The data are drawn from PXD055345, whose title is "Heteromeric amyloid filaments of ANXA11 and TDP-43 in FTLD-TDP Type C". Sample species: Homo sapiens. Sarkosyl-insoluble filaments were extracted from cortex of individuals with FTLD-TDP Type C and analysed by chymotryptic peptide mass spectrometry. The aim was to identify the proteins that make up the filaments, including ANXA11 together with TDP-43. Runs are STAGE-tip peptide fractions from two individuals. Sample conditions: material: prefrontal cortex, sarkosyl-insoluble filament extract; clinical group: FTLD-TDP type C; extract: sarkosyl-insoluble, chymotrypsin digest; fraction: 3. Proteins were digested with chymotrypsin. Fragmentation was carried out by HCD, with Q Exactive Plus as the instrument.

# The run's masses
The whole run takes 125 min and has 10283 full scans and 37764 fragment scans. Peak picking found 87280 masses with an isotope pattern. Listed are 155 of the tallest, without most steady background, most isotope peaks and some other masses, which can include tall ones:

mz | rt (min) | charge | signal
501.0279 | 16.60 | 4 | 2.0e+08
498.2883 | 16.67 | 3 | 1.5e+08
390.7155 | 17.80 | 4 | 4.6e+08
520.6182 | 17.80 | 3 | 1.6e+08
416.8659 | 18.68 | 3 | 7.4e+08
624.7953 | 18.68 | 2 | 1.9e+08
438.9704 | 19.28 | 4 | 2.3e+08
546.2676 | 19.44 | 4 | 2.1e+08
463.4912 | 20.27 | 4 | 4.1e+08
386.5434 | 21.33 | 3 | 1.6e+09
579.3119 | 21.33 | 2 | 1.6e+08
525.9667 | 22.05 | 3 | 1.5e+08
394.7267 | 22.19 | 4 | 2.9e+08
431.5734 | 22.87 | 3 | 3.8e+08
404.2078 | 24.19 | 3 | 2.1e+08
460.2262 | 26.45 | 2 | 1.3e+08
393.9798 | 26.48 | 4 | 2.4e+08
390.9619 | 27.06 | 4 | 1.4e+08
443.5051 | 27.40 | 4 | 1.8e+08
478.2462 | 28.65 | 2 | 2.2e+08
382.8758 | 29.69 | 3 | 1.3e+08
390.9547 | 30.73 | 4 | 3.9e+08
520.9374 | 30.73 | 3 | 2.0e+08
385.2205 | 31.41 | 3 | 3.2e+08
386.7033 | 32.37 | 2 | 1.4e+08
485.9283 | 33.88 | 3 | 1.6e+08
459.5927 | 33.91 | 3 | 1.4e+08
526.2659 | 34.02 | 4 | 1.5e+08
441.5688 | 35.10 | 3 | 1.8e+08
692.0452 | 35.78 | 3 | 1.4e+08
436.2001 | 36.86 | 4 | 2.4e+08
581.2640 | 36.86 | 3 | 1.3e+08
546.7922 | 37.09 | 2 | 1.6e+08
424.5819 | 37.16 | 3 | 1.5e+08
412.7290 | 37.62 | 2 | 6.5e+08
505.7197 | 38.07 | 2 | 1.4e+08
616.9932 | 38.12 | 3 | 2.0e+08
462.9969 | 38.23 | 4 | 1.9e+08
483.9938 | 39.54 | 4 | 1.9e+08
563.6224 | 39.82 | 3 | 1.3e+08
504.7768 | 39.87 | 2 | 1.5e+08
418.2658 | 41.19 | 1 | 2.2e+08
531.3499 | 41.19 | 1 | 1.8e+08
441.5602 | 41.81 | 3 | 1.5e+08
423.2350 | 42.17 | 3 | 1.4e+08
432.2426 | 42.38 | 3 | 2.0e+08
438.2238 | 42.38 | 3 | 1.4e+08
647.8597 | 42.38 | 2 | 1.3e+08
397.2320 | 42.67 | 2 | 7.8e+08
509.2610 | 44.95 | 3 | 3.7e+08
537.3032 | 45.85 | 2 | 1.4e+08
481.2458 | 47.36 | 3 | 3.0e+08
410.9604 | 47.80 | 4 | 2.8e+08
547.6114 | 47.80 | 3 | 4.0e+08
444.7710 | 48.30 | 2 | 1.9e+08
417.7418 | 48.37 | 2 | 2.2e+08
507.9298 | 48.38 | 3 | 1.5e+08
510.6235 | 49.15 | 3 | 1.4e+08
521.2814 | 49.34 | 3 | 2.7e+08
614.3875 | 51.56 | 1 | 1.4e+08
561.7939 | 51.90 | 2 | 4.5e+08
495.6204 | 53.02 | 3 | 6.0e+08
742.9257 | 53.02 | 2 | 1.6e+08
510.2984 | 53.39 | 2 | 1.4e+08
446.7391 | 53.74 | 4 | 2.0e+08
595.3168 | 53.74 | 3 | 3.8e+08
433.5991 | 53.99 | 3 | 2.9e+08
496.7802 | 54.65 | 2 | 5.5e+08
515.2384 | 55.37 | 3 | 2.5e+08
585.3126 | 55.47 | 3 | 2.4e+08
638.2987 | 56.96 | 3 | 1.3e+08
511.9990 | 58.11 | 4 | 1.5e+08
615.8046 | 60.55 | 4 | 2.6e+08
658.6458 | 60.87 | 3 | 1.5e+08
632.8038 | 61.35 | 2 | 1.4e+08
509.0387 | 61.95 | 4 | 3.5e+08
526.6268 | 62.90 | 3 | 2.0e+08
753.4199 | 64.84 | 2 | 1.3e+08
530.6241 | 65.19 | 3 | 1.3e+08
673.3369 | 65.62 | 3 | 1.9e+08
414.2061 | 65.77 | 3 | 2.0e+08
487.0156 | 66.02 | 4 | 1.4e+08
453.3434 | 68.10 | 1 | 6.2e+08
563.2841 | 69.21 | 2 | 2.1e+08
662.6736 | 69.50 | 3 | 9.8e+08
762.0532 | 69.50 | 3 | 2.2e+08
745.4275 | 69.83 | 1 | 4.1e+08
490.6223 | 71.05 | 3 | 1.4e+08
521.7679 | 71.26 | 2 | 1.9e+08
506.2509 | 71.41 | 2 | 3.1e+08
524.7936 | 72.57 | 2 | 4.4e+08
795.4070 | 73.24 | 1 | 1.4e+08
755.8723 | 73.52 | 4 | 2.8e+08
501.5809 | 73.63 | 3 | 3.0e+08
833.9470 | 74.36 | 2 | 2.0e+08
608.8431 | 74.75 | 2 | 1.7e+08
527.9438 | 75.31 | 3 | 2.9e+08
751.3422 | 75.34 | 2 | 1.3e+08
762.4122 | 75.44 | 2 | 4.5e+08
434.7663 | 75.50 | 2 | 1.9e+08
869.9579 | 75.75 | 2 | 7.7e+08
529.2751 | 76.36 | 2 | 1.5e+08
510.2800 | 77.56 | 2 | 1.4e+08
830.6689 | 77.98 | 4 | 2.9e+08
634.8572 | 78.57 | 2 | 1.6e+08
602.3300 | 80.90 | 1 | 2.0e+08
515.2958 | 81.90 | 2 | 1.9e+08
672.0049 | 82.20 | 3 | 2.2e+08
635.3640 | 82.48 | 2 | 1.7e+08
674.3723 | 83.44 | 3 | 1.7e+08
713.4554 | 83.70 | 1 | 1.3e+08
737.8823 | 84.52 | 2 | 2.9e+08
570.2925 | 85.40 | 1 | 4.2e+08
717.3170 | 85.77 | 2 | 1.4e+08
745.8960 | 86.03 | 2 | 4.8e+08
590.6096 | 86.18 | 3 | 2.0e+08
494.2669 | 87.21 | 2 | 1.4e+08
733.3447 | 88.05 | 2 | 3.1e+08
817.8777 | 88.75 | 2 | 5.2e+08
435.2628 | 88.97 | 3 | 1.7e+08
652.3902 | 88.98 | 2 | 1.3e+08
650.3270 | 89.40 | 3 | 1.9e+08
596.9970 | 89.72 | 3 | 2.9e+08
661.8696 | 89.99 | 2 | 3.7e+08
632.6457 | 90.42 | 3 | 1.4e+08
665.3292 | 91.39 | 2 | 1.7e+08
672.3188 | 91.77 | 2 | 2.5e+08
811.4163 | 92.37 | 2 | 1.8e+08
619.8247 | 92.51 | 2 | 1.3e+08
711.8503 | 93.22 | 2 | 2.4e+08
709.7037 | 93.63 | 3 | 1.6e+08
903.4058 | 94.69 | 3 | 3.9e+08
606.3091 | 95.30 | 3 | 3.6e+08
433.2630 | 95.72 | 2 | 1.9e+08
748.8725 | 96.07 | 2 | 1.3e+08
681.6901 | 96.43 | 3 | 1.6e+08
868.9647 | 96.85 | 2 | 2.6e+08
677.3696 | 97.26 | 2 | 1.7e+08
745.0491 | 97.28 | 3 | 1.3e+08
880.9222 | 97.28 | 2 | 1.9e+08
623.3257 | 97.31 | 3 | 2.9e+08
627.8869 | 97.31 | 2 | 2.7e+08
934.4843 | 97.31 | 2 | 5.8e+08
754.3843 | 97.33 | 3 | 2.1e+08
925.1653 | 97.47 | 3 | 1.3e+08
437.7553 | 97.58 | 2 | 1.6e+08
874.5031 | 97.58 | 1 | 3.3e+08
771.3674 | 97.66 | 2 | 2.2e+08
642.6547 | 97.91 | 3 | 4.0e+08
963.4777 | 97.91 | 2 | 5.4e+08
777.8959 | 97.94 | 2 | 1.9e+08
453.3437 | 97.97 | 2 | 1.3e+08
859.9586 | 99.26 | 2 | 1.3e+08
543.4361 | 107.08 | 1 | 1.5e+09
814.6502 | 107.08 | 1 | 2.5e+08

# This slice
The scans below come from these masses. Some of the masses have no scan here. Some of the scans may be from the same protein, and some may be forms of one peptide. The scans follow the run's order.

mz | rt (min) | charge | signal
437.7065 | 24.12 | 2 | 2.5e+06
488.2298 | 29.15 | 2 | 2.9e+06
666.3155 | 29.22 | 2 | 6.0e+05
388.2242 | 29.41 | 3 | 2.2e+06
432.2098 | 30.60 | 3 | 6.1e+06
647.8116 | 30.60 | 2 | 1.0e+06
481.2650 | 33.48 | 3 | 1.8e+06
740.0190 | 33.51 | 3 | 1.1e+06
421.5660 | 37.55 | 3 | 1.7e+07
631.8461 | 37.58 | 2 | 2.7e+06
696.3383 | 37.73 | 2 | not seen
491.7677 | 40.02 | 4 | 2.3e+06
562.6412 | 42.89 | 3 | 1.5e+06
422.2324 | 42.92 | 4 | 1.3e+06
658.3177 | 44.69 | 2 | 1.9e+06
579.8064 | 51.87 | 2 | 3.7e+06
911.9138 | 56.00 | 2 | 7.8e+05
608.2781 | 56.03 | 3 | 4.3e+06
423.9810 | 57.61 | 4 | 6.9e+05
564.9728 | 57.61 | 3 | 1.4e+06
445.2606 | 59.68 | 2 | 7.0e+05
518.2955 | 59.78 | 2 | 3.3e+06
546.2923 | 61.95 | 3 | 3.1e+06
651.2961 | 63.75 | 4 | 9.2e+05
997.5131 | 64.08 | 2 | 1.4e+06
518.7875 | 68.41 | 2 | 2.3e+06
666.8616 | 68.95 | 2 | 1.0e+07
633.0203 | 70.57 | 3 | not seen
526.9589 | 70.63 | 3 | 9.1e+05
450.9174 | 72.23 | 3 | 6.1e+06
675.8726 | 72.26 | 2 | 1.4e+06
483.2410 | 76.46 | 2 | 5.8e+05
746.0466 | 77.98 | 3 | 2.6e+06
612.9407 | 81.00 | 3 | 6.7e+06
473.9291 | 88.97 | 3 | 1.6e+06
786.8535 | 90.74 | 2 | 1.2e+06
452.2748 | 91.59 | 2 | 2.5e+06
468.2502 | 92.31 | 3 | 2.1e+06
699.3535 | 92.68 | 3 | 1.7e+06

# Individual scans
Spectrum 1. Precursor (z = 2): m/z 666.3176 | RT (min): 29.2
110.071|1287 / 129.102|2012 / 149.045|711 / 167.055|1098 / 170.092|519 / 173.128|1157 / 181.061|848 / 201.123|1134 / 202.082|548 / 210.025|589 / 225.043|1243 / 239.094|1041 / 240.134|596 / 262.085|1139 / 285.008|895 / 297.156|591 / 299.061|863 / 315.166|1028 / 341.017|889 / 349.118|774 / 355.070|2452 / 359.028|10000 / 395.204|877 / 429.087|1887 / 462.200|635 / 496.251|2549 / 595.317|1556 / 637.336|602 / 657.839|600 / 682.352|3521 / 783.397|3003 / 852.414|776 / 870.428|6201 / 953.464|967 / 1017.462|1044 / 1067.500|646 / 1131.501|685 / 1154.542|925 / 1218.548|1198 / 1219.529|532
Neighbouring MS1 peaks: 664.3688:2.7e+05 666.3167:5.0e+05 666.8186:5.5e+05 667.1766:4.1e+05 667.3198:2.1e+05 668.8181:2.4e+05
Candidate: ISNM[Oxidation]STSVTRGY
Confidence in the match: 0.99
Lower-ranked matches: none in contention
Source protein: AP-1 complex subunit gamma-1 (AP1G1, O43747)
Fragment annotation:
395.204  y3+
496.251  y4+
595.317  y5+
682.352  y6+
783.397  y7+
870.428  y8+
1017.462  y9+
1131.501  y10+
1218.548  y11+
201.123  b2+
315.166  b3+
462.200  b4+
852.414  y8-H2O+
953.464  y9-CH4SO+
1154.542  y11-CH4SO+
297.156  b3-H2O+
173.128  a2+
202.082  int(SN)
262.085  int(NM[Oxidation])
349.118  int(SNM[Oxidation])

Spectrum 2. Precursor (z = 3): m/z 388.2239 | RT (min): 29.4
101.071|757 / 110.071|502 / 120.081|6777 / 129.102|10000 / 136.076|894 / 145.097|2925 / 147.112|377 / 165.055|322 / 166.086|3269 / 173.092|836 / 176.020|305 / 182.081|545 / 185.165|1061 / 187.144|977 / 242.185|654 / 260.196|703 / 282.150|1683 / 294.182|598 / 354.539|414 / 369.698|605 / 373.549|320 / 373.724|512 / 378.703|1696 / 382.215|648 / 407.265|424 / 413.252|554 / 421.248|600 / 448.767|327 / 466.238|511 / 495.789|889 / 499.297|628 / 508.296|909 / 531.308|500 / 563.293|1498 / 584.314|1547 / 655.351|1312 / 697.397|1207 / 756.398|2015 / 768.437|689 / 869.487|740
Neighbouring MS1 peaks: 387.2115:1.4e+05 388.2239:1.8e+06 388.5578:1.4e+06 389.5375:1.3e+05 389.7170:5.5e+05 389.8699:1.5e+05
Candidate: TAKRPSDIKF
Confidence in the match: 0.99
Lower-ranked matches: none in contention
Source protein: Phenylalanine--tRNA ligase beta subunit (FARSB, Q9NSD9)
Fragment annotation:
166.086  y1+
294.182  y2+
407.265  y3+
495.789  y8++
531.308  y9++
354.539  y9+++
173.092  b2+
756.398  b7+
378.703  b7++
869.487  b8+
499.297  b9++
369.698  b7-H2O++
145.097  a2+
242.185  int(IK)
120.081  immonium F

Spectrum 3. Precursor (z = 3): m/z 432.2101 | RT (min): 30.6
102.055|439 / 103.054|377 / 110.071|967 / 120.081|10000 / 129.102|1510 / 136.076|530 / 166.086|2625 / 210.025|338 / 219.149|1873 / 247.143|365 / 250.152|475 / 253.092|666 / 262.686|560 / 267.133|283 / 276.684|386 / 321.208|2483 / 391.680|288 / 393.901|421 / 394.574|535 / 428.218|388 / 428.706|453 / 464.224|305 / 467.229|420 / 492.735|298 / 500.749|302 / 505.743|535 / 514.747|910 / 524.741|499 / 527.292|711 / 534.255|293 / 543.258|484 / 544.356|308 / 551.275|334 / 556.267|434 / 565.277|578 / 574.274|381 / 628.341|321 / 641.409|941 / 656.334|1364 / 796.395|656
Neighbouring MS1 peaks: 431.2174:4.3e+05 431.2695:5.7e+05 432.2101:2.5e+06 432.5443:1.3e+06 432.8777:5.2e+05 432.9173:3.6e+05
Candidate: FVDHNSRATTF
Confidence in the match: 0.99
Lower-ranked matches: none in contention
Source protein: E3 ubiquitin-protein ligase HECW1 (HECW1, Q76N89)
Fragment annotation:
166.086  y1+
267.133  y2+
796.395  y7+
467.229  y8++
524.741  y9++
574.274  y10++
247.143  b2+
428.706  b7++
464.224  b8++
514.747  b9++
565.277  b10++
505.743  b9-H2O++
556.267  b10-H2O++
219.149  a2+
253.092  int(DH)
110.071  immonium H
120.081  immonium F

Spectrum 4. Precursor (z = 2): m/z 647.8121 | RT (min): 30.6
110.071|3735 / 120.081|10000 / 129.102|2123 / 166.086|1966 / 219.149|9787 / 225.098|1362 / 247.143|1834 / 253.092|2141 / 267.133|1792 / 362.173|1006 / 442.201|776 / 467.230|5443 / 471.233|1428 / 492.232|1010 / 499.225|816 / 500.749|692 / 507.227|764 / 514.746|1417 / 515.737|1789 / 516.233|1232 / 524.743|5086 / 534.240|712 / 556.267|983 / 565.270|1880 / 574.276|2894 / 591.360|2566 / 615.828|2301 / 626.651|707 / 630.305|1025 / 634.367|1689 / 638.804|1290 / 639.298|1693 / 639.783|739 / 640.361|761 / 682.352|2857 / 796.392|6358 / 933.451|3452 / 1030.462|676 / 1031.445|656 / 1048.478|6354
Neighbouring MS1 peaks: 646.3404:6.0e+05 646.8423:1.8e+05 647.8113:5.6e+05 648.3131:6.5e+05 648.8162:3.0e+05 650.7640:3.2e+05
The same neutral mass as scan 3, in a different charge state and at about the same time. Shared peaks include that scan's b9++, b10++, y1+, y2+, y7+, y8++, y9++ and y10++.
Candidate: FVDHNSRATTF
Confidence in the match: 0.99
Lower-ranked matches: none in contention
Source protein: E3 ubiquitin-protein ligase HECW1 (HECW1, Q76N89)
Fragment annotation:
166.086  y1+
267.133  y2+
682.352  y6+
796.392  y7+
933.451  y8+
467.230  y8++
1048.478  y9+
524.743  y9++
574.276  y10++
247.143  b2+
362.173  b3+
499.225  b4+
514.746  b9++
565.270  b10++
1030.462  y9-H2O+
1031.445  y9-NH3+
515.737  y9-H2O++
516.233  y9-NH3++
556.267  b10-H2O++
219.149  a2+
471.233  a4+
638.804  prec-H2O++
639.298  prec-NH3++
225.098  int(DH-CO)
253.092  int(DH)
110.071  immonium H
120.081  immonium F

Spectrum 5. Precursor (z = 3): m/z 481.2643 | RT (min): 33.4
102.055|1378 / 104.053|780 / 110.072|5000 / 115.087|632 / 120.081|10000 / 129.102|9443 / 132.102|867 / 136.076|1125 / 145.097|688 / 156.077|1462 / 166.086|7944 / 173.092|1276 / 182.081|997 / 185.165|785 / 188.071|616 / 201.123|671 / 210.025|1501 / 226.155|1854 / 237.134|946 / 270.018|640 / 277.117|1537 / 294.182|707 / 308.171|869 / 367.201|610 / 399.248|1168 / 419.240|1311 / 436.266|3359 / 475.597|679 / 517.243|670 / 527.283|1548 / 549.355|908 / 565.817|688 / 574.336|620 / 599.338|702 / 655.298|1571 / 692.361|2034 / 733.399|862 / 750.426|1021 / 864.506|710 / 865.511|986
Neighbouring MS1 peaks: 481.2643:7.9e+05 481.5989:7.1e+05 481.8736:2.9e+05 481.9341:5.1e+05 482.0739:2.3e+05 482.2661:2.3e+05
Candidate: KAVHISNPKTAEF
Confidence in the match: 0.90
Lower-ranked matches: none in contention
Source protein: Phenylalanine--tRNA ligase beta subunit (FARSB, Q9NSD9)
Fragment annotation:
166.086  y1+
692.361  y6+
436.266  b4+
549.355  b5+
750.426  b7+
574.336  b11++
277.117  y2-H2O+
419.240  b4-NH3+
733.399  b7-NH3+
367.201  b7-NH3++
565.817  b11-NH3++
145.097  int(TA-CO)
173.092  int(TA)
201.123  int(IS)
226.155  int(PK)
237.134  int(VH)
308.171  int(AVH)
527.283  int(PKTAE)
102.055  immonium E
110.072  immonium H
120.081  immonium F

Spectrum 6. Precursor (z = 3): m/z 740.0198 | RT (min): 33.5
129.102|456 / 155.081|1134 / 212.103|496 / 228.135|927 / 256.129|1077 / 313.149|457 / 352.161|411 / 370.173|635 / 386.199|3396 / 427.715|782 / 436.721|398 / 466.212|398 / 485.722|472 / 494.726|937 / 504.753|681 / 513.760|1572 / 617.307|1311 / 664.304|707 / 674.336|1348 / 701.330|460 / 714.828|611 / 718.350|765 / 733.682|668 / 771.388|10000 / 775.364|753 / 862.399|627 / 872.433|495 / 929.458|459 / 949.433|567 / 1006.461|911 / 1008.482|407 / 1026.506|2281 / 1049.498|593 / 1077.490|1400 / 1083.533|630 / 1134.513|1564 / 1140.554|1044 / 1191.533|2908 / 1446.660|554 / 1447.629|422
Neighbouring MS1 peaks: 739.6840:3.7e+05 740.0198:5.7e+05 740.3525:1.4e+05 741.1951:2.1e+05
Candidate: RGSGTGTTGSSGAGGPGTPGGAQRW picked at isotope +1
Confidence in the match: 0.99
Lower-ranked matches: none in contention
Source protein: Ras-interacting protein 1 (RASIP1, Q5U651)
Fragment annotation:
674.336  y6+
771.388  y7+
386.199  y7++
872.433  y8+
436.721  y8++
929.458  y9+
1026.506  y10+
513.760  y10++
1083.533  y11+
1140.554  y12+
718.350  b8+
775.364  b9+
862.399  b10+
949.433  b11+
1006.461  b12+
1077.490  b13+
1134.513  b14+
1191.533  b15+
1446.660  b18+
427.715  y8-H2O++
504.753  y10-H2O++
466.212  b11-H2O++
494.726  b12-H2O++
664.304  b17-H2O++
714.828  b18-H2O++
1049.498  a13+
733.682  prec-H2O+++
155.081  int(GP)
212.103  int(GGP)
256.129  int(PGT)
313.149  int(GPGT)

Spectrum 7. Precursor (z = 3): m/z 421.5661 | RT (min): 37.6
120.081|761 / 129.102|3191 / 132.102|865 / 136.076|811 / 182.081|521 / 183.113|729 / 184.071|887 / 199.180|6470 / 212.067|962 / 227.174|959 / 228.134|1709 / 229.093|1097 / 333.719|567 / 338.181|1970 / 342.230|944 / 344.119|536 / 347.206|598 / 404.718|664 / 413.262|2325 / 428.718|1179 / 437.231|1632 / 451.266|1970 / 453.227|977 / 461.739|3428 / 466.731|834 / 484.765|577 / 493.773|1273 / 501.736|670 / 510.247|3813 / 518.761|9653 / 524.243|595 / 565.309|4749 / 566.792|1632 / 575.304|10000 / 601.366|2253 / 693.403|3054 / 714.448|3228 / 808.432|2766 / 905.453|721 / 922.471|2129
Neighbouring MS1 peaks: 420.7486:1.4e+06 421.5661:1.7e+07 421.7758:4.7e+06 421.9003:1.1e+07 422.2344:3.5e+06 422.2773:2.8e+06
Candidate: LLNNDKNIRY
Confidence in the match: 0.99
Lower-ranked matches: none in contention
Source protein: AP-1 complex subunit gamma-1 (AP1G1, O43747)
Fragment annotation:
182.081  y1+
338.181  y2+
451.266  y3+
565.309  y4+
693.403  y5+
347.206  y5++
808.432  y6+
404.718  y6++
922.471  y7+
461.739  y7++
518.761  y8++
575.304  y9++
227.174  b2+
905.453  y7-NH3+
453.227  y7-NH3++
510.247  y8-NH3++
566.792  y9-NH3++
199.180  a2+
228.134  int(LN)
229.093  int(NN)
344.119  int(NND)
136.076  immonium Y

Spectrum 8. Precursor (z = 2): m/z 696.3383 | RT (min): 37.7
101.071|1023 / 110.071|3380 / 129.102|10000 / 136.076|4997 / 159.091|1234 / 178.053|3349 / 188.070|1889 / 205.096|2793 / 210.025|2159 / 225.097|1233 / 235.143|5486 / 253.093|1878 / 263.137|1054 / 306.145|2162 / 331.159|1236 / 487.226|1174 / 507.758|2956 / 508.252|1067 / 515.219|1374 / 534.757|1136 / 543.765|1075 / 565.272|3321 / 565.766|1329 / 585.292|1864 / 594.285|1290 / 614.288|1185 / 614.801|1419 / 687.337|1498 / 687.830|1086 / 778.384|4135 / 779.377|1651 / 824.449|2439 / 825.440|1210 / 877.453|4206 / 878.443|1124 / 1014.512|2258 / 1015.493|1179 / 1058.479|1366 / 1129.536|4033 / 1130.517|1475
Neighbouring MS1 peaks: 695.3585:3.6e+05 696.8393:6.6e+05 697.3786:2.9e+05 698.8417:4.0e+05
Candidate: YVDHVNRTTTW
Confidence in the match: 0.99
Lower-ranked matches: none in contention
Source protein: E3 ubiquitin-protein ligase HECW1 (HECW1, Q76N89) (or a close relative)
Fragment annotation:
205.096  y1+
306.145  y2+
778.384  y6+
877.453  y7+
1014.512  y8+
507.758  y8++
1129.536  y9+
565.272  y9++
614.801  y10++
263.137  b2+
515.219  b4+
614.288  b5+
543.765  b9++
594.285  b10++
534.757  b9-H2O++
585.292  b10-H2O++
235.143  a2+
487.226  a4+
687.337  prec-H2O++
687.830  prec-NH3++
225.097  int(DH-CO)
253.093  int(DH)
110.071  immonium H
136.076  immonium Y
159.091  immonium W

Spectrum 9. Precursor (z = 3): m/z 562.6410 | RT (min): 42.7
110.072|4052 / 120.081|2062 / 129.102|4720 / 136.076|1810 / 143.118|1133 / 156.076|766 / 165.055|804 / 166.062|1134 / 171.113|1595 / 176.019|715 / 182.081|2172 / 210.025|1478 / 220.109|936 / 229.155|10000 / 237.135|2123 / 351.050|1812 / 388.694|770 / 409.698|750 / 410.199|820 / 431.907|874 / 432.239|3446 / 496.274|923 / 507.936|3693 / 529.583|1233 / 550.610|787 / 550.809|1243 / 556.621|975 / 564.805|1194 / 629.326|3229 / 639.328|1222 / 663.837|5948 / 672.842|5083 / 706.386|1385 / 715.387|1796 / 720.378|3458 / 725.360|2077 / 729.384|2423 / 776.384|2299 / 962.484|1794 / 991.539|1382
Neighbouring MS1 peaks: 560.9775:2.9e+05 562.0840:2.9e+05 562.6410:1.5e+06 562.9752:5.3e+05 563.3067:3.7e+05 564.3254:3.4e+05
Candidate: VAAIRSQHQHESLPL
Confidence in the match: 0.99
Lower-ranked matches: none in contention
Source protein: E3 ubiquitin-protein ligase HECW1 (HECW1, Q76N89)
Fragment annotation:
229.155  y2+
171.113  b2+
991.539  b9+
496.274  b9++
564.805  b10++
629.326  b11++
672.842  b12++
729.384  b13++
663.837  b12-H2O++
720.378  b13-H2O++
143.118  a2+
110.072  immonium H

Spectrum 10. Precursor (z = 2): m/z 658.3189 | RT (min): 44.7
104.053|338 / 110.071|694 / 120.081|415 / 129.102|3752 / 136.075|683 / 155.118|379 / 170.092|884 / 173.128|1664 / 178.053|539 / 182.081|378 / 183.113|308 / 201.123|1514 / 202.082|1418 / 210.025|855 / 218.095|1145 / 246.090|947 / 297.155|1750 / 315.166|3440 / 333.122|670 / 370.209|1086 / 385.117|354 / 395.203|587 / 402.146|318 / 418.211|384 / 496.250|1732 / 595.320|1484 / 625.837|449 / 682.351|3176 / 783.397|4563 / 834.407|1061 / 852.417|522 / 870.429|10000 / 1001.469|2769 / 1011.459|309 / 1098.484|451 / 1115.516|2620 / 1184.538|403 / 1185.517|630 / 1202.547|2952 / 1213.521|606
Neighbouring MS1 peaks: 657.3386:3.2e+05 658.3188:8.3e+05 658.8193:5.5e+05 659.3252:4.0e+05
Compared with scan 1, the neutral mass is about 16.00 Da lighter. The peaks in common include that scan's b2+, b3+, y3+, y4+, y5+, y6+, y7+ and y8+. Shifted by that mass: that scan's y9+ to 1001.469, y10+ to 1115.516, y11+ to 1202.547.
Candidate: ISNMSTSVTRGY
Confidence in the match: 0.99
Lower-ranked matches: none in contention
Source protein: AP-1 complex subunit gamma-1 (AP1G1, O43747)
Fragment annotation:
182.081  y1+
395.203  y3+
496.250  y4+
595.320  y5+
682.351  y6+
783.397  y7+
870.429  y8+
1001.469  y9+
1115.516  y10+
1202.547  y11+
201.123  b2+
315.166  b3+
852.417  y8-H2O+
1098.484  y10-NH3+
1184.538  y11-H2O+
1185.517  y11-NH3+
183.113  b2-H2O+
297.155  b3-H2O+
173.128  a2+
202.082  int(SN)
218.095  int(NM-CO)
246.090  int(NM)
333.122  int(SNM)
104.053  immonium M
136.075  immonium Y

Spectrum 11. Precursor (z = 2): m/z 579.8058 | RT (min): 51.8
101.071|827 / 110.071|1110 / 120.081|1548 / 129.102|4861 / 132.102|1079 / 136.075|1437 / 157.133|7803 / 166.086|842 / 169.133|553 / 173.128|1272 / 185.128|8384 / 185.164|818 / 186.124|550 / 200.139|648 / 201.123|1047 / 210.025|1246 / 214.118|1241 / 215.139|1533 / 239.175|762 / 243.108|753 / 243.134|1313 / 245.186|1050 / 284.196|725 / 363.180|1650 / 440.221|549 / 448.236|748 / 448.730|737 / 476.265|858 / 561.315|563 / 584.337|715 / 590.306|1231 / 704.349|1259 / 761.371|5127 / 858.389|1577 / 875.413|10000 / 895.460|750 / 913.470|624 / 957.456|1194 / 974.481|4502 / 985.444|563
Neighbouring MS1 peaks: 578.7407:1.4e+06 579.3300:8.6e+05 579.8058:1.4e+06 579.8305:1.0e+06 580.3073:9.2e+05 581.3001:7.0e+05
Candidate: ALVNGNNIRGM
Confidence in the match: 0.99
Lower-ranked matches: none in contention
Source protein: AP-1 complex subunit gamma-1 (AP1G1, O43747)
Fragment annotation:
363.180  y3+
476.265  y4+
590.306  y5+
704.349  y6+
761.371  y7+
875.413  y8+
974.481  y9+
185.128  b2+
284.196  b3+
858.389  y8-NH3+
957.456  y9-NH3+
157.133  a2+
186.124  int(VN-CO)
214.118  int(VN)

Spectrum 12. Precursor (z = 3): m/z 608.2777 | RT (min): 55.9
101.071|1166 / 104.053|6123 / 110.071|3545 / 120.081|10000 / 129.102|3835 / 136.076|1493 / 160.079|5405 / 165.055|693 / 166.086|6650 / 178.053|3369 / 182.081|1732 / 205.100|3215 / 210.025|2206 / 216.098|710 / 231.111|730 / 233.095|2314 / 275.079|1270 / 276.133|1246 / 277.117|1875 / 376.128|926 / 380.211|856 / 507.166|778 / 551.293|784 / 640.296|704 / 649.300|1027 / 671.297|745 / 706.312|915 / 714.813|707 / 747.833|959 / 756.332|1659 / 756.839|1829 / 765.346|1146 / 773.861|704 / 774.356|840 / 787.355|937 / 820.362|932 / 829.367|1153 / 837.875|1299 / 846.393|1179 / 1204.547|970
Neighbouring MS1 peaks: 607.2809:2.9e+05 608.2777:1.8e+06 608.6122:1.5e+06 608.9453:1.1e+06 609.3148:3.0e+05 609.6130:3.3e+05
Candidate: MTNC[Carbamidomethyl]IKNDLNHSTQF
Confidence in the match: 0.99
Lower-ranked matches: none in contention
Source protein: AP-1 complex subunit gamma-1 (AP1G1, O43747)
Fragment annotation:
166.086  y1+
846.393  y14++
233.095  b2+
507.166  b4+
1204.547  b10+
671.297  b11++
714.813  b12++
765.346  b13++
829.367  b14++
276.133  y2-H2O+
277.117  y2-NH3+
787.355  y13-NH3++
837.875  y14-NH3++
706.312  b12-NH3++
756.332  b13-H2O++
756.839  b13-NH3++
820.362  b14-H2O++
205.100  a2+
216.098  int(TN)
275.079  int(NC[Carbamidomethyl])
376.128  int(TNC[Carbamidomethyl])
101.071  immonium Q
104.053  immonium M
110.071  immonium H
120.081  immonium F

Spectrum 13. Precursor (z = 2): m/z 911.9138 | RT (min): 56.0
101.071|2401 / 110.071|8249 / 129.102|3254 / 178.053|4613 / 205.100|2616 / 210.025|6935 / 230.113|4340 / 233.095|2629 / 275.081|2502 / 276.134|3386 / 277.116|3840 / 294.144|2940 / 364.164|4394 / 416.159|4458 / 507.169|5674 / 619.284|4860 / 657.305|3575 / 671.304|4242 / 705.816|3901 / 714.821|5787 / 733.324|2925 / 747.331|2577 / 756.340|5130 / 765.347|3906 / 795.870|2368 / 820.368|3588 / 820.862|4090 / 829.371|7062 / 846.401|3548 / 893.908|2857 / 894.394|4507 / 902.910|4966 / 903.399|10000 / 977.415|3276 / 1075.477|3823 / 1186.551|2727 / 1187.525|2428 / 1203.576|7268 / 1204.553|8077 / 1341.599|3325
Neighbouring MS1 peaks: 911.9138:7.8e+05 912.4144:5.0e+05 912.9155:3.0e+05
Same neutral mass as scan 12, at another charge and at about the same time. The peaks in common include scan 12's b2+, b4+, b10+, b11++, b12++, b13++ and b14++.
Candidate: MTNC[Carbamidomethyl]IKNDLNHSTQF
Confidence in the match: 0.99
Lower-ranked matches: none in contention
Source protein: AP-1 complex subunit gamma-1 (AP1G1, O43747)
Fragment annotation:
294.144  y2+
619.284  y5+
733.324  y6+
846.401  y7+
1075.477  y9+
1203.576  y10+
795.870  y13++
233.095  b2+
507.169  b4+
977.415  b8+
1204.553  b10+
1341.599  b11+
671.304  b11++
714.821  b12++
765.347  b13++
829.371  b14++
276.134  y2-H2O+
277.116  y2-NH3+
1187.525  b10-NH3+
705.816  b12-H2O++
756.340  b13-H2O++
820.368  b14-H2O++
820.862  b14-NH3++
205.100  a2+
902.910  prec-H2O++
903.399  prec-NH3++
230.113  int(TQ)
275.081  int(NC[Carbamidomethyl])
101.071  immonium Q
110.071  immonium H

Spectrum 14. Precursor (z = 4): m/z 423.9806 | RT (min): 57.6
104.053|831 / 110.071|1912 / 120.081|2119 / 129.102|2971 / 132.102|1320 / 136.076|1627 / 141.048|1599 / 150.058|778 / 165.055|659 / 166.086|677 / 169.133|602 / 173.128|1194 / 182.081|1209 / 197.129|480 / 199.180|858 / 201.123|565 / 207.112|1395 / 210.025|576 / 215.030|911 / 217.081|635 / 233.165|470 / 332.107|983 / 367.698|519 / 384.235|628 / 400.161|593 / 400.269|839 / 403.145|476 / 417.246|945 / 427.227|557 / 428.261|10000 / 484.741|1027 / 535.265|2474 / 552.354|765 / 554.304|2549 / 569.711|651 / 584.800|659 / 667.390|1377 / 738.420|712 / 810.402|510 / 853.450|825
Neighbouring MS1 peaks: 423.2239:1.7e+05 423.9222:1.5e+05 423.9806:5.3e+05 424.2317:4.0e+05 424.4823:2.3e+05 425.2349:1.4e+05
Candidate: RLTGPVTDDALHREL
Confidence in the match: 0.99
Lower-ranked matches: none in contention
Source protein: Ras-interacting protein 1 (RASIP1, Q5U651)
Fragment annotation:
132.102  y1+
417.246  y3+
554.304  y4+
667.390  y5+
738.420  y6+
853.450  y7+
427.227  y7++
484.741  y8++
535.265  y9++
584.800  y10++
428.261  b4+
169.133  int(PV-CO)
173.128  int(VT-CO)
197.129  int(PV)
201.123  int(VT)
217.081  int(TD)
332.107  int(TDD)
403.145  int(TDDA)
110.071  immonium H

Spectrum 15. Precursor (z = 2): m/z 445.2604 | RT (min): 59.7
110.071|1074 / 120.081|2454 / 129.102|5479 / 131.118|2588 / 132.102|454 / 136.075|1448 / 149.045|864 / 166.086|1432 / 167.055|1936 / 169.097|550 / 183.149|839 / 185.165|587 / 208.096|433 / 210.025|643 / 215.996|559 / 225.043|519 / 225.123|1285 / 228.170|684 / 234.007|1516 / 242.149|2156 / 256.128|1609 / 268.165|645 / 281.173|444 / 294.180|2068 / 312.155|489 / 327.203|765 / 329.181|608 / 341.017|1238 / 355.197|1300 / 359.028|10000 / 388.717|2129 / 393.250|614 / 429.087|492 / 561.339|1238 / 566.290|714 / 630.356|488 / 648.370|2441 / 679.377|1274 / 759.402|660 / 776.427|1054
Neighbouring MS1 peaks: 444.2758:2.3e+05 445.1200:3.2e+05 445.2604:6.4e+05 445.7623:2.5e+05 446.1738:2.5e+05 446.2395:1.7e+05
Candidate: LQSPAVKF
Confidence in the match: 0.99
Lower-ranked matches: none in contention
Source protein: E3 ubiquitin-protein ligase HECW1 (HECW1, Q76N89)
Fragment annotation:
166.086  y1+
294.180  y2+
393.250  y3+
561.339  y5+
281.173  y5++
648.370  y6+
776.427  y7+
388.717  y7++
242.149  b2+
329.181  b3+
630.356  y6-H2O+
759.402  y7-NH3+
225.123  b2-NH3+
312.155  b3-NH3+
256.128  int(SPA)
268.165  int(PAV)
355.197  int(SPAV)
120.081  immonium F

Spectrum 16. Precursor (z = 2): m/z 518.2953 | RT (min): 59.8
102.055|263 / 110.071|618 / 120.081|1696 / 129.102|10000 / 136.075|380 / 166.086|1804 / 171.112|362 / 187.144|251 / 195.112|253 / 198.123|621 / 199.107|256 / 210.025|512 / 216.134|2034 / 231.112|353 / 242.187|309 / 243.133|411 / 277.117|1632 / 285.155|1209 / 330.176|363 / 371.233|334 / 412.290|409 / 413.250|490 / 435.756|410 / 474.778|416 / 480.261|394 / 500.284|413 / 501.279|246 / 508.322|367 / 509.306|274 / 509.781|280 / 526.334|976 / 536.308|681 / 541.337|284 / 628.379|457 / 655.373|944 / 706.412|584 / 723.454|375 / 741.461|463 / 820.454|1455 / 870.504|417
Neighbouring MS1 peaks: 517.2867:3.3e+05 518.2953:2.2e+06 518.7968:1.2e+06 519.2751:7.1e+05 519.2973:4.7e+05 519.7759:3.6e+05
Candidate: SKNGLKIEF
Confidence in the match: 0.99
Lower-ranked matches: none in contention
Source protein: AP-1 complex subunit gamma-1 (AP1G1, O43747)
Fragment annotation:
166.086  y1+
536.308  y4+
706.412  y6+
820.454  y7+
474.778  y8++
216.134  b2+
330.176  b3+
500.284  b5+
628.379  b6+
741.461  b7+
371.233  b7++
870.504  b8+
435.756  b8++
277.117  y2-H2O+
198.123  b2-H2O+
199.107  b2-NH3+
723.454  b7-H2O+
509.781  prec-NH3++
171.112  int(GL)
242.187  int(LK)
243.133  int(IE)
285.155  int(NGL)
412.290  int(GLKI)
413.250  int(KNGL)
102.055  immonium E
120.081  immonium F

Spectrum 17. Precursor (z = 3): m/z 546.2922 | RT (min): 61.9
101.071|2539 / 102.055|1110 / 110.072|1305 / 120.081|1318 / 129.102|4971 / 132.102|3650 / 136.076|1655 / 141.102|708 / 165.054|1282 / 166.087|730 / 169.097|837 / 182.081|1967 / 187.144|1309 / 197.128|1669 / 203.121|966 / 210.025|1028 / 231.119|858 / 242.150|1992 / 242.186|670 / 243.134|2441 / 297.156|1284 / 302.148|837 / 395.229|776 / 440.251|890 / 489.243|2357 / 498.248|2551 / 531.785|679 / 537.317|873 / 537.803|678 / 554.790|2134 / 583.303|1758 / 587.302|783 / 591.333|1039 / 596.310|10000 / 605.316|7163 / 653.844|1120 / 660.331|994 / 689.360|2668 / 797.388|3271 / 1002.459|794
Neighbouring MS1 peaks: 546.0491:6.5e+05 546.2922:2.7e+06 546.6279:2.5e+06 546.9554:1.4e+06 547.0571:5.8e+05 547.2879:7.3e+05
Candidate: SSLRTDHPTLTPAQL
Confidence in the match: 0.99
Lower-ranked matches: none in contention
Source protein: Ras-interacting protein 1 (RASIP1, Q5U651)
Fragment annotation:
132.102  y1+
660.331  b6+
797.388  b7+
498.248  b9++
554.790  b10++
605.316  b11++
653.844  b12++
689.360  b13++
242.150  y2-H2O+
243.134  y2-NH3+
489.243  b9-H2O++
596.310  b11-H2O++
141.102  int(PA-CO)
169.097  int(PA)
297.156  int(PAQ)
101.071  immonium Q
110.072  immonium H

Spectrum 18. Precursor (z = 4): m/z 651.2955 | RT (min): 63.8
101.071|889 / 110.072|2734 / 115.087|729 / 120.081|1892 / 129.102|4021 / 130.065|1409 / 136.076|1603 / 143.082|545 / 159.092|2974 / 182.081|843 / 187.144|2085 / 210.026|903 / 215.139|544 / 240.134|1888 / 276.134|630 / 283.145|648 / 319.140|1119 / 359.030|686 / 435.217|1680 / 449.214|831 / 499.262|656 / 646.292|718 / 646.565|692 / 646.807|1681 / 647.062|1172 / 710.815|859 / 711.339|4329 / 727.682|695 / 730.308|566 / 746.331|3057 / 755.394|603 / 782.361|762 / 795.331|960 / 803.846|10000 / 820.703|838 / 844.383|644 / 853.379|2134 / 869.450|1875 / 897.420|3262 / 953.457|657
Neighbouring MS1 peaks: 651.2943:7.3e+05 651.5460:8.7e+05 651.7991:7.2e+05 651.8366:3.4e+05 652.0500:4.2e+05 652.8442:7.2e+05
Candidate: AAERAPDWVDAEEC[Carbamidomethyl]HRC[Carbamidomethyl]RVQF
Confidence in the match: 0.90
Lower-ranked matches: none in contention
Source protein: Hepatocyte growth factor-regulated tyrosine kinase substrate (HGS, O14964)
Fragment annotation:
646.292  y9++
710.815  y10++
746.331  y11++
803.846  y12++
853.379  y13++
820.703  y19+++
844.383  y20+++
143.082  b2+
499.262  b5+
711.339  b7+
897.420  b8+
449.214  b8++
276.134  y2-H2O+
795.331  y12-NH3++
115.087  a2+
101.071  immonium Q
110.072  immonium H
120.081  immonium F
159.092  immonium W

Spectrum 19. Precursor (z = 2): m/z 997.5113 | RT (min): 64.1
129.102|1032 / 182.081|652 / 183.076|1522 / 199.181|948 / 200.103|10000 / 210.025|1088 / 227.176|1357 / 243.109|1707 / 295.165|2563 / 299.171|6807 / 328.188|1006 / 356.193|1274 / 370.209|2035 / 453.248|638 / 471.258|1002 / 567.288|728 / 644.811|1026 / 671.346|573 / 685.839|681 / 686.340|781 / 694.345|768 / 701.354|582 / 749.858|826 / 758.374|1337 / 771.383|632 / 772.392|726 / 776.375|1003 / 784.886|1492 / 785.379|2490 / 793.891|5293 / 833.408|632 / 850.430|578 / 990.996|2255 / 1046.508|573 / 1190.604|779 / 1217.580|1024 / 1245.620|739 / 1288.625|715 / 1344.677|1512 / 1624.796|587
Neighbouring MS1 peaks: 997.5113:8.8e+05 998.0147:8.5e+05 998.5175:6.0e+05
Candidate: AQVATNTETSKNVGNAILY
Confidence in the match: 0.99
Lower-ranked matches: none in contention
Source protein: AP-1 complex subunit gamma-1 (AP1G1, O43747)
Fragment annotation:
182.081  y1+
295.165  y2+
200.103  b2+
299.171  b3+
370.209  b4+
471.258  b5+
686.340  b7+
1245.620  b12+
1344.677  b13+
701.354  b14++
758.374  b15++
793.891  b16++
850.430  b17++
183.076  b2-NH3+
453.248  b5-H2O+
567.288  b6-H2O+
749.858  b15-NH3++
784.886  b16-H2O++
785.379  b16-NH3++
199.181  int(IL-CO)
227.176  int(IL)
243.109  int(GNA)
356.193  int(GNAI)

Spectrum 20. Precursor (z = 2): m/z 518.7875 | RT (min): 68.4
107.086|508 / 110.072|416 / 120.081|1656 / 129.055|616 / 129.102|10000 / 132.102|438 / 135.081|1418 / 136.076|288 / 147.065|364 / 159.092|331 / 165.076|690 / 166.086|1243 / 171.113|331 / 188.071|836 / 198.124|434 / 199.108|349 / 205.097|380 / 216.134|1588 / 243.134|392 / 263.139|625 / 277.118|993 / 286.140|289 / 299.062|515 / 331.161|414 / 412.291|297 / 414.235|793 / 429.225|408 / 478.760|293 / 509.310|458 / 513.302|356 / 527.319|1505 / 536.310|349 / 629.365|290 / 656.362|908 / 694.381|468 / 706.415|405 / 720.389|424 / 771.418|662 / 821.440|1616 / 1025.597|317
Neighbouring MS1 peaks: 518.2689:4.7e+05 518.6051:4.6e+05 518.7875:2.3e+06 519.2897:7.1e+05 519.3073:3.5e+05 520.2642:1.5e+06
Relative to scan 16, the neutral mass is about 0.98 Da heavier. Recurring here: scan 16's b2+, y1+, y4+ and y6+. Shifted by that mass: that scan's b3+ to 331.161, b6+ to 629.365, y7+ to 821.440.
Candidate: SKN[Deamidated]GLKIEF
Confidence in the match: 0.99
Lower-ranked matches: none in contention
Source protein: AP-1 complex subunit gamma-1 (AP1G1, O43747)
Fragment annotation:
166.086  y1+
536.310  y4+
706.415  y6+
821.440  y7+
216.134  b2+
331.161  b3+
629.365  b6+
277.118  y2-H2O+
198.124  b2-H2O+
199.108  b2-NH3+
286.140  int(N[Deamidated]GL)
412.291  int(GLKI)
414.235  int(KN[Deamidated]GL)
120.081  immonium F

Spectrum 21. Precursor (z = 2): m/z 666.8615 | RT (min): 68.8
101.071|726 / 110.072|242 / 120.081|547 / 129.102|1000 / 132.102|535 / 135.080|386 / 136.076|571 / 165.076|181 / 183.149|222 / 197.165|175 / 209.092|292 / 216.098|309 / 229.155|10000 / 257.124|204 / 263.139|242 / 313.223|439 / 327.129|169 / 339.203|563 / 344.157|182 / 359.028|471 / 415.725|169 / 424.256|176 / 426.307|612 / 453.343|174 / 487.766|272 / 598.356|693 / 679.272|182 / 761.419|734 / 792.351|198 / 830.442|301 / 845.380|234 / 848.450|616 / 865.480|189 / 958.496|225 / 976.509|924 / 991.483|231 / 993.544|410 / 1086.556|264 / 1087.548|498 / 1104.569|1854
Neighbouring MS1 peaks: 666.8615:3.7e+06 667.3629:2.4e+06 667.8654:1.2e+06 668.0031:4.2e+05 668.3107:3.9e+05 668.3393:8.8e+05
Candidate: KAILGDYSQQPL
Confidence in the match: 0.99
Lower-ranked matches: none in contention
Source protein: AP-1 complex subunit gamma-1 (AP1G1, O43747)
Fragment annotation:
132.102  y1+
229.155  y2+
313.223  b3+
426.307  b4+
598.356  b6+
761.419  b7+
848.450  b8+
976.509  b9+
1104.569  b10+
339.203  y3-H2O+
830.442  b8-H2O+
415.725  b8-H2O++
958.496  b9-H2O+
1086.556  b10-H2O+
1087.548  b10-NH3+
216.098  int(SQ)
257.124  int(QQ)
344.157  int(SQQ)
101.071  immonium Q
136.076  immonium Y

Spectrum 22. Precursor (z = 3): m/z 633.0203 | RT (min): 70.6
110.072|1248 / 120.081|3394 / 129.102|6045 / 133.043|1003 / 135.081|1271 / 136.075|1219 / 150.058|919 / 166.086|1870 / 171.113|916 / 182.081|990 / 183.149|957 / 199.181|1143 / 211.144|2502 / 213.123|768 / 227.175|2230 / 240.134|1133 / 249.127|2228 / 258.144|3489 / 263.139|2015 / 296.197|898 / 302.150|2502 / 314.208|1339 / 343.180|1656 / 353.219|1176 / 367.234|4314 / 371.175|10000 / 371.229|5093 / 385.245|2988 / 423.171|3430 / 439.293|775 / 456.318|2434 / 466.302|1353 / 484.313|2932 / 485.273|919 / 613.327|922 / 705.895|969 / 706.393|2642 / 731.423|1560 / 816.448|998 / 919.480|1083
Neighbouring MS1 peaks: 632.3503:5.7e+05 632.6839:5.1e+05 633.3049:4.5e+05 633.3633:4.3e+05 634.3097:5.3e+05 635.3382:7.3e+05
Candidate: AVSLLQEKEIDNLAGPVV picked at isotope +2
Confidence in the match: 0.90
Lower-ranked matches: none in contention
Fragment annotation:
314.208  y3+
171.113  b2+
258.144  b3+
371.229  b4+
484.313  b5+
296.197  y3-H2O+
240.134  b3-H2O+
353.219  b4-H2O+
466.302  b5-H2O+
456.318  a5+

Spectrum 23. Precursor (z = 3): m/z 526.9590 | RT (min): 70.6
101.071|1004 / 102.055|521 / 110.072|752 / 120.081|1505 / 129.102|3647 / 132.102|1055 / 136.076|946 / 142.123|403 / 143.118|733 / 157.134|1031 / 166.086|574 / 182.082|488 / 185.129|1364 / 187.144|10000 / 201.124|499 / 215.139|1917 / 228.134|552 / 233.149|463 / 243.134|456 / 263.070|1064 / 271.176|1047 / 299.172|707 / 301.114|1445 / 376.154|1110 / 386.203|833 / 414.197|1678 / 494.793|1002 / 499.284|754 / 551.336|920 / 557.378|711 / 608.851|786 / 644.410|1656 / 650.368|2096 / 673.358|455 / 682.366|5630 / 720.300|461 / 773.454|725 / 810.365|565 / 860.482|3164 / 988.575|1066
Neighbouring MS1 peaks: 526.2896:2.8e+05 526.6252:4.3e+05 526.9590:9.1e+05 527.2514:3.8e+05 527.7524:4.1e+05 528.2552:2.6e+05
Candidate: TIM[Oxidation]DIKSESGLRVL picked at isotope +1
Confidence in the match: 0.99
Lower-ranked matches: none in contention
Source protein: AP-1 complex subunit gamma-1 (AP1G1, O43747)
Fragment annotation:
132.102  y1+
557.378  y5+
644.410  y6+
773.454  y7+
860.482  y8+
988.575  y9+
494.793  y9++
551.336  y10++
608.851  y11++
682.366  y12++
215.139  b2+
650.368  y12-CH4SO++
673.358  y12-H2O++
187.144  a2+
263.070  int(M[Oxidation]D)
376.154  int(IM[Oxidation]D)
102.055  immonium E

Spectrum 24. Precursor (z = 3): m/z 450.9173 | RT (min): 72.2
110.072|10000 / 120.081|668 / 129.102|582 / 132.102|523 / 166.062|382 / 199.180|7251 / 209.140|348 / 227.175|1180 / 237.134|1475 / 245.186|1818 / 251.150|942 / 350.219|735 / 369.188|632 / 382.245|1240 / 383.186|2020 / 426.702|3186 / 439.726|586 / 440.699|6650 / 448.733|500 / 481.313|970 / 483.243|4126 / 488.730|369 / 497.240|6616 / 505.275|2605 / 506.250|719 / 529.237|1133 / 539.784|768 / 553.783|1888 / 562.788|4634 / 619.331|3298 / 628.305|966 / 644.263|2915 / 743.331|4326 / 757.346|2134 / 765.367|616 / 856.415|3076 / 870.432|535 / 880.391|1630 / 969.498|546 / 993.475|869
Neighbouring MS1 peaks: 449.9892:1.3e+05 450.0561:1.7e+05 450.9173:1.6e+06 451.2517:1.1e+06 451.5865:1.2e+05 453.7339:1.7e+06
Candidate: LLDERQDVHLL
Confidence in the match: 0.99
Lower-ranked matches: none in contention
Source protein: AP-1 complex subunit gamma-1 (AP1G1, O43747)
Fragment annotation:
132.102  y1+
245.186  y2+
382.245  y3+
481.313  y4+
505.275  y8++
562.788  y9++
619.331  y10++
227.175  b2+
870.432  b7+
969.498  b8+
553.783  b9++
199.180  a2+
209.140  int(VH-CO)
237.134  int(VH)
251.150  int(HL)
350.219  int(VHL)
529.237  int(DERQ)
110.072  immonium H

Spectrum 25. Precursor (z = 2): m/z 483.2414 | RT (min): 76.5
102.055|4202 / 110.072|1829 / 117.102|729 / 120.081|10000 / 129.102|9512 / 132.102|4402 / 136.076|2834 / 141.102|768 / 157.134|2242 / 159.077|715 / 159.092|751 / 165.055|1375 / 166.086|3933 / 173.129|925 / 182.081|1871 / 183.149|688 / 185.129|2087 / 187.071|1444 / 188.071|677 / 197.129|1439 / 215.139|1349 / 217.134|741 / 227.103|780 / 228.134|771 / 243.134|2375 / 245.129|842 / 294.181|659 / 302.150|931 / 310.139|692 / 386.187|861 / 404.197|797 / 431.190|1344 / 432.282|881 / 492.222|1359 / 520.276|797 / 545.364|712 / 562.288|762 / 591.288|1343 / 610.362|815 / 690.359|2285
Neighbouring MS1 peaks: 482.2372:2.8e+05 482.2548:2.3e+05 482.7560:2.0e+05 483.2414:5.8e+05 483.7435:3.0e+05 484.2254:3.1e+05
Candidate: GSKMPFGEL
Confidence in the match: 0.90
Lower-ranked matches: none in contention
Source protein: Actin-related protein 2/3 complex subunit 1B (ARPC1B, O15143)
Fragment annotation:
132.102  y1+
562.288  y5+
404.197  b4+
243.134  y2-H2O+
386.187  b4-H2O+
302.150  int(PFG)
431.190  int(PFGE)
102.055  immonium E
120.081  immonium F

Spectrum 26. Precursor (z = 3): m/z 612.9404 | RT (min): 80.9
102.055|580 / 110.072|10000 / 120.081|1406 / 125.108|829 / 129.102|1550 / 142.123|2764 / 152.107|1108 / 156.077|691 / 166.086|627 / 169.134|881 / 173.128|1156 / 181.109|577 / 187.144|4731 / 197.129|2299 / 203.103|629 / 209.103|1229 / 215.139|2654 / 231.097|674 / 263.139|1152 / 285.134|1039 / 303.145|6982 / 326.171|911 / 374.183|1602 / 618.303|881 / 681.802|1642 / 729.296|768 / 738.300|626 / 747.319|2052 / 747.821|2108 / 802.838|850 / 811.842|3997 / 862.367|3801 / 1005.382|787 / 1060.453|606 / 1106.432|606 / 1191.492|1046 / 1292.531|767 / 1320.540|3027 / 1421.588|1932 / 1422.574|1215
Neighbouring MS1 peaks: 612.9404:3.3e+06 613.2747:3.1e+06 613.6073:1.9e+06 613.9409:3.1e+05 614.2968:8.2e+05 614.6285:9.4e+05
Candidate: LTEMC[Carbamidomethyl]ERSPDMLAHF
Confidence in the match: 0.99
Lower-ranked matches: none in contention
Source protein: AP-1 complex subunit gamma-1 (AP1G1, O43747)
Fragment annotation:
166.086  y1+
303.145  y2+
374.183  y3+
618.303  y5+
681.802  y11++
747.319  y12++
811.842  y13++
862.367  y14++
215.139  b2+
285.134  y2-H2O+
802.838  y13-H2O++
197.129  b2-H2O+
326.171  b3-H2O+
187.144  a2+
181.109  int(AH-CO)
203.103  int(TE-CO)
209.103  int(AH)
231.097  int(TE)
102.055  immonium E
110.072  immonium H
120.081  immonium F
747.821  y12++ isotope

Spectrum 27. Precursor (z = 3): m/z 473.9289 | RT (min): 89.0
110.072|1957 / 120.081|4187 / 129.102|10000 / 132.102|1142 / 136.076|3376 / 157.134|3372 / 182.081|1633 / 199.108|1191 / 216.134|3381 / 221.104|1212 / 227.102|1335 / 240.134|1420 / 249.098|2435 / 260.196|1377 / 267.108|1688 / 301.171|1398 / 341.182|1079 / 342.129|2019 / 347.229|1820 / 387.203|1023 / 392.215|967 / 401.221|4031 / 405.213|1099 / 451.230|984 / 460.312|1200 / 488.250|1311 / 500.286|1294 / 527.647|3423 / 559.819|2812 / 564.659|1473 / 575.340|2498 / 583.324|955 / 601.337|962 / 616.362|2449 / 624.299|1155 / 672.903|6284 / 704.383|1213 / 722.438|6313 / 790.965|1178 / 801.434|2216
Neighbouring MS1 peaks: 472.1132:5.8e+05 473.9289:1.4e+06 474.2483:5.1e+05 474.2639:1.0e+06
Candidate: EKFITPEDLSKL
Confidence in the match: 0.99
Lower-ranked matches: none in contention
Source protein: Heat shock 70 kDa protein 4L (HSPA4L, O95757)
Fragment annotation:
132.102  y1+
260.196  y2+
347.229  y3+
460.312  y4+
575.340  y5+
704.383  y6+
801.434  y7+
401.221  y7++
405.213  b3+
392.215  y7-H2O++
240.134  b2-H2O+
387.203  b3-H2O+
500.286  b4-H2O+
601.337  b5-H2O+
301.171  b5-H2O++
342.129  int(PED)
120.081  immonium F

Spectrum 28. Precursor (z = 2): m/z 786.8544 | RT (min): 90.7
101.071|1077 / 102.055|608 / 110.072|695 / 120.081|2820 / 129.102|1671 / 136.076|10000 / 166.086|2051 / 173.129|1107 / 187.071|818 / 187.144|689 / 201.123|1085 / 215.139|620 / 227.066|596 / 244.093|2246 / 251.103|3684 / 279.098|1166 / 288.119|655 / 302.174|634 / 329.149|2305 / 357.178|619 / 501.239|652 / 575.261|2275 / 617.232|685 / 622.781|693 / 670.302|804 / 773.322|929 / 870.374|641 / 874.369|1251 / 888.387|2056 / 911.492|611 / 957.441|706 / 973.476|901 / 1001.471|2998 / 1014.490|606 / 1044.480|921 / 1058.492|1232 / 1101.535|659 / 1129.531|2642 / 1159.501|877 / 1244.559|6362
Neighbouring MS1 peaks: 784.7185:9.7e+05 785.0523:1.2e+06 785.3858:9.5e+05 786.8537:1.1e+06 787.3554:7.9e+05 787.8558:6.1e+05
Candidate: ADTMRPDTLQDYF
Confidence in the match: 0.99
Lower-ranked matches: none in contention
Source protein: ATPase WRNIP1 (WRNIP1, Q96S55)
Fragment annotation:
166.086  y1+
329.149  y2+
187.071  b2+
288.119  b3+
575.261  b5+
888.387  b8+
1001.471  b9+
501.239  b9++
1129.531  b10+
1244.559  b11+
622.781  b11++
870.374  b8-H2O+
973.476  a9+
1101.535  a10+
187.144  int(TL-CO)
215.139  int(TL)
244.093  int(QD)
251.103  int(DY-CO)
279.098  int(DY)
357.178  int(LQD)
670.302  int(PDTLQD)
101.071  immonium Q
120.081  immonium F
136.076  immonium Y

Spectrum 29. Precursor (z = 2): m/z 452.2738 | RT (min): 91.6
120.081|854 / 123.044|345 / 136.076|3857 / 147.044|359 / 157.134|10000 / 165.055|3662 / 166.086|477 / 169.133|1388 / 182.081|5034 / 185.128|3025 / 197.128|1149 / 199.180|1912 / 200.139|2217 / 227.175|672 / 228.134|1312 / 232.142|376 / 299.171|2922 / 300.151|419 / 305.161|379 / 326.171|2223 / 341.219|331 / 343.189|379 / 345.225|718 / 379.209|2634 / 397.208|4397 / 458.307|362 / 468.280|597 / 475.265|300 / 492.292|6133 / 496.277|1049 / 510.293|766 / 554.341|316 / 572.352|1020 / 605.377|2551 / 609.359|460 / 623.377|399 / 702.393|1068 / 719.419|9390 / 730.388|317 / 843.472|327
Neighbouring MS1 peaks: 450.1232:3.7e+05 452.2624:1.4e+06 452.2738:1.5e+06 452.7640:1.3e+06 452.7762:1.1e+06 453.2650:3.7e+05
Candidate: AINILGRF
Confidence in the match: 0.99
Lower-ranked matches: none in contention
Source protein: AP-1 complex subunit gamma-1 (AP1G1, O43747)
Fragment annotation:
166.086  y1+
379.209  y3+
492.292  y4+
605.377  y5+
719.419  y6+
185.128  b2+
299.171  b3+
305.161  y2-NH3+
475.265  y4-NH3+
702.393  y6-NH3+
157.134  a2+
199.180  int(IL-CO)
200.139  int(IN-CO)
227.175  int(IL)
228.134  int(IN)
341.219  int(INI)
120.081  immonium F

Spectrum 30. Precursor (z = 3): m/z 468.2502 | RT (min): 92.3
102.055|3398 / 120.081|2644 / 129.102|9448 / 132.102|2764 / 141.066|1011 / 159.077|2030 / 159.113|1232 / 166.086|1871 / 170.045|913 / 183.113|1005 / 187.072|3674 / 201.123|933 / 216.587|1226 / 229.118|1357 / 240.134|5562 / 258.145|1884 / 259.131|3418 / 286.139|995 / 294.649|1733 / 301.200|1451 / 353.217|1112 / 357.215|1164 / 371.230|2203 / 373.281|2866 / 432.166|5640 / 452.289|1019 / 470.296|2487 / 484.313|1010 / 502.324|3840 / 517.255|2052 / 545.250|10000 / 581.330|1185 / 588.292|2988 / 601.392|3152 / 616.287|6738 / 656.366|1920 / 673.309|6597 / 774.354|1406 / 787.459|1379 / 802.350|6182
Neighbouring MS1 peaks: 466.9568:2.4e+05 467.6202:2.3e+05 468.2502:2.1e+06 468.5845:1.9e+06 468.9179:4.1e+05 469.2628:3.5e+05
Candidate: C[Carbamidomethyl]RDLAGEVEKLL
Confidence in the match: 0.99
Lower-ranked matches: none in contention
Source protein: AP-1 complex subunit gamma-1 (AP1G1, O43747)
Fragment annotation:
132.102  y1+
373.281  y3+
502.324  y4+
601.392  y5+
301.200  y5++
787.459  y7+
432.166  b3+
216.587  b3++
545.250  b4+
616.287  b5+
673.309  b6+
802.350  b7+
484.313  y4-H2O+
517.255  a4+
588.292  a5+
774.354  a7+
159.077  int(GE-CO)
187.072  int(GE)
201.123  int(DL-CO)
229.118  int(DL)
240.134  int(EK-H2O)
258.145  int(EK)
286.139  int(GEV)
353.217  int(EKL-H2O)
357.215  int(VEK)
371.230  int(EKL)
470.296  int(VEKL)
102.055  immonium E

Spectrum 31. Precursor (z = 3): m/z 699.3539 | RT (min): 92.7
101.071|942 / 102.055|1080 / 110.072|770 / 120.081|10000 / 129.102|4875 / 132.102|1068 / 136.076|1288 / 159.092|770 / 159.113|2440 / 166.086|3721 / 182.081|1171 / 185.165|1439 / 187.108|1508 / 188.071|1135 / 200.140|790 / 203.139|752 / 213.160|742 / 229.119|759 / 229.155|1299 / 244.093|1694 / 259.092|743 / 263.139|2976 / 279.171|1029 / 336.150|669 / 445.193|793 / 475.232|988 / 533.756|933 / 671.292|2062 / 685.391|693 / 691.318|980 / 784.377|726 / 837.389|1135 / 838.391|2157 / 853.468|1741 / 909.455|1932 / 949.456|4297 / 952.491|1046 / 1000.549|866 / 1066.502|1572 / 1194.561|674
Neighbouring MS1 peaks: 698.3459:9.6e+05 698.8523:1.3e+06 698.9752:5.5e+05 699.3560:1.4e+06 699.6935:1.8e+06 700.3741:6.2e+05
Candidate: VIKASEGPAFFPGRC[Carbamidomethyl]AEIF
Confidence in the match: 0.90
Lower-ranked matches: none in contention
Source protein: Phenylalanine--tRNA ligase beta subunit (FARSB, Q9NSD9)
Fragment annotation:
166.086  y1+
279.171  y2+
949.456  y8+
475.232  y8++
213.160  b2+
685.391  b7+
1000.549  b10+
909.455  b17++
185.165  a2+
200.140  int(KA)
671.292  int(PGRC[Carbamidomethyl]AE)
102.055  immonium E
120.081  immonium F

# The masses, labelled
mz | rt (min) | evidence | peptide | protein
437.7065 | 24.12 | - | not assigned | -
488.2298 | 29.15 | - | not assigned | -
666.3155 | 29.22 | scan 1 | ISNM[Oxidation]STSVTRGY | AP1G1
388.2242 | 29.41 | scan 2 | TAKRPSDIKF | FARSB
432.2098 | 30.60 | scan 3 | FVDHNSRATTF | HECW1
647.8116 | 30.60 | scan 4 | FVDHNSRATTF | HECW1
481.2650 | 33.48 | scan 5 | KAVHISNPKTAEF | FARSB
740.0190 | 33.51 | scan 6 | RGSGTGTTGSSGAGGPGTPGGAQRW picked at isotope +1 | RASIP1
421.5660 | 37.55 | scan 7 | LLNNDKNIRY | AP1G1
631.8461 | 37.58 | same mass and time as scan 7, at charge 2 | LLNNDKNIRY | AP1G1
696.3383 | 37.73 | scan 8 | YVDHVNRTTTW | HECW1 (or a close relative)
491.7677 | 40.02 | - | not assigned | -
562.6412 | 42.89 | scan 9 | VAAIRSQHQHESLPL | HECW1
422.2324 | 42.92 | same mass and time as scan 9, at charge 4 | VAAIRSQHQHESLPL | HECW1
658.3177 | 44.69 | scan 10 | ISNMSTSVTRGY | AP1G1
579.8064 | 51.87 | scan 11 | ALVNGNNIRGM | AP1G1
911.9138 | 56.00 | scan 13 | MTNC[Carbamidomethyl]IKNDLNHSTQF | AP1G1
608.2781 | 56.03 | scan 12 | MTNC[Carbamidomethyl]IKNDLNHSTQF | AP1G1
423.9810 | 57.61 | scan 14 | RLTGPVTDDALHREL | RASIP1
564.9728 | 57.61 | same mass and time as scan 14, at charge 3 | RLTGPVTDDALHREL | RASIP1
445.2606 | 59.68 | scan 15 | LQSPAVKF | HECW1
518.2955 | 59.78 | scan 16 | SKNGLKIEF | AP1G1
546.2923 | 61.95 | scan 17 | SSLRTDHPTLTPAQL | RASIP1
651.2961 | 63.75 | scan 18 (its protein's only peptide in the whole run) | AAERAPDWVDAEEC[Carbamidomethyl]HRC[Carbamidomethyl]RVQF | HGS (rests on one peptide)
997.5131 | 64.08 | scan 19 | AQVATNTETSKNVGNAILY | AP1G1
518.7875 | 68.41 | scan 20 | SKN[Deamidated]GLKIEF | AP1G1
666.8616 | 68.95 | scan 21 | KAILGDYSQQPL | AP1G1
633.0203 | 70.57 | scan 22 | AVSLLQEKEIDNLAGPVV picked at isotope +2 | -
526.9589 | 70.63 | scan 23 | TIM[Oxidation]DIKSESGLRVL picked at isotope +1 | AP1G1
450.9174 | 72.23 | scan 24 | LLDERQDVHLL | AP1G1
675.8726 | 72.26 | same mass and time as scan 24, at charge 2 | LLDERQDVHLL | AP1G1
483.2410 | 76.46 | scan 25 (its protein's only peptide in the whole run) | GSKMPFGEL | ARPC1B (rests on one peptide)
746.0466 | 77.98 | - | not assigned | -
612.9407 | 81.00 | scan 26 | LTEMC[Carbamidomethyl]ERSPDMLAHF | AP1G1
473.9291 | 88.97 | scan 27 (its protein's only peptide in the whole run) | EKFITPEDLSKL | HSPA4L (rests on one peptide)
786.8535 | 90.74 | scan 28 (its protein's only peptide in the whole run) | ADTMRPDTLQDYF | WRNIP1 (rests on one peptide)
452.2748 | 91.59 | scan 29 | AINILGRF | AP1G1
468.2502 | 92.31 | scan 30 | C[Carbamidomethyl]RDLAGEVEKLL | AP1G1
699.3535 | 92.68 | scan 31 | VIKASEGPAFFPGRC[Carbamidomethyl]AEIF | FARSB

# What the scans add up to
- Scans 1, 7, 10, 11, 12, 13, 16, 19, 20, 21, 23, 24, 26, 29 and 30: 12 peptides of AP-1 complex subunit gamma-1 (AP1G1, O43747). These scans cover residues 92-117, 135-146, 198-212, 272-290, 295-326, 371-381, 461-472, 514-525 and 711-719 of its 822 residues.
- Scans 2, 5 and 31: 3 peptides of Phenylalanine--tRNA ligase beta subunit (FARSB, Q9NSD9). These scans cover residues 174-183, 435-447 and 534-552 of its 589 residues.
- Scans 3, 4, 8, 9 and 15: 4 peptides of E3 ubiquitin-protein ligase HECW1 (HECW1, Q76N89). These scans cover residues 847-857, 950-957, 1036-1046 and 1099-1113 of its 1606 residues. 1 of the peptides could also come from a close relative.
- Scans 6, 14 and 17: 3 peptides of Ras-interacting protein 1 (RASIP1, Q5U651). These scans cover residues 94-118, 852-866 and 920-934 of its 963 residues.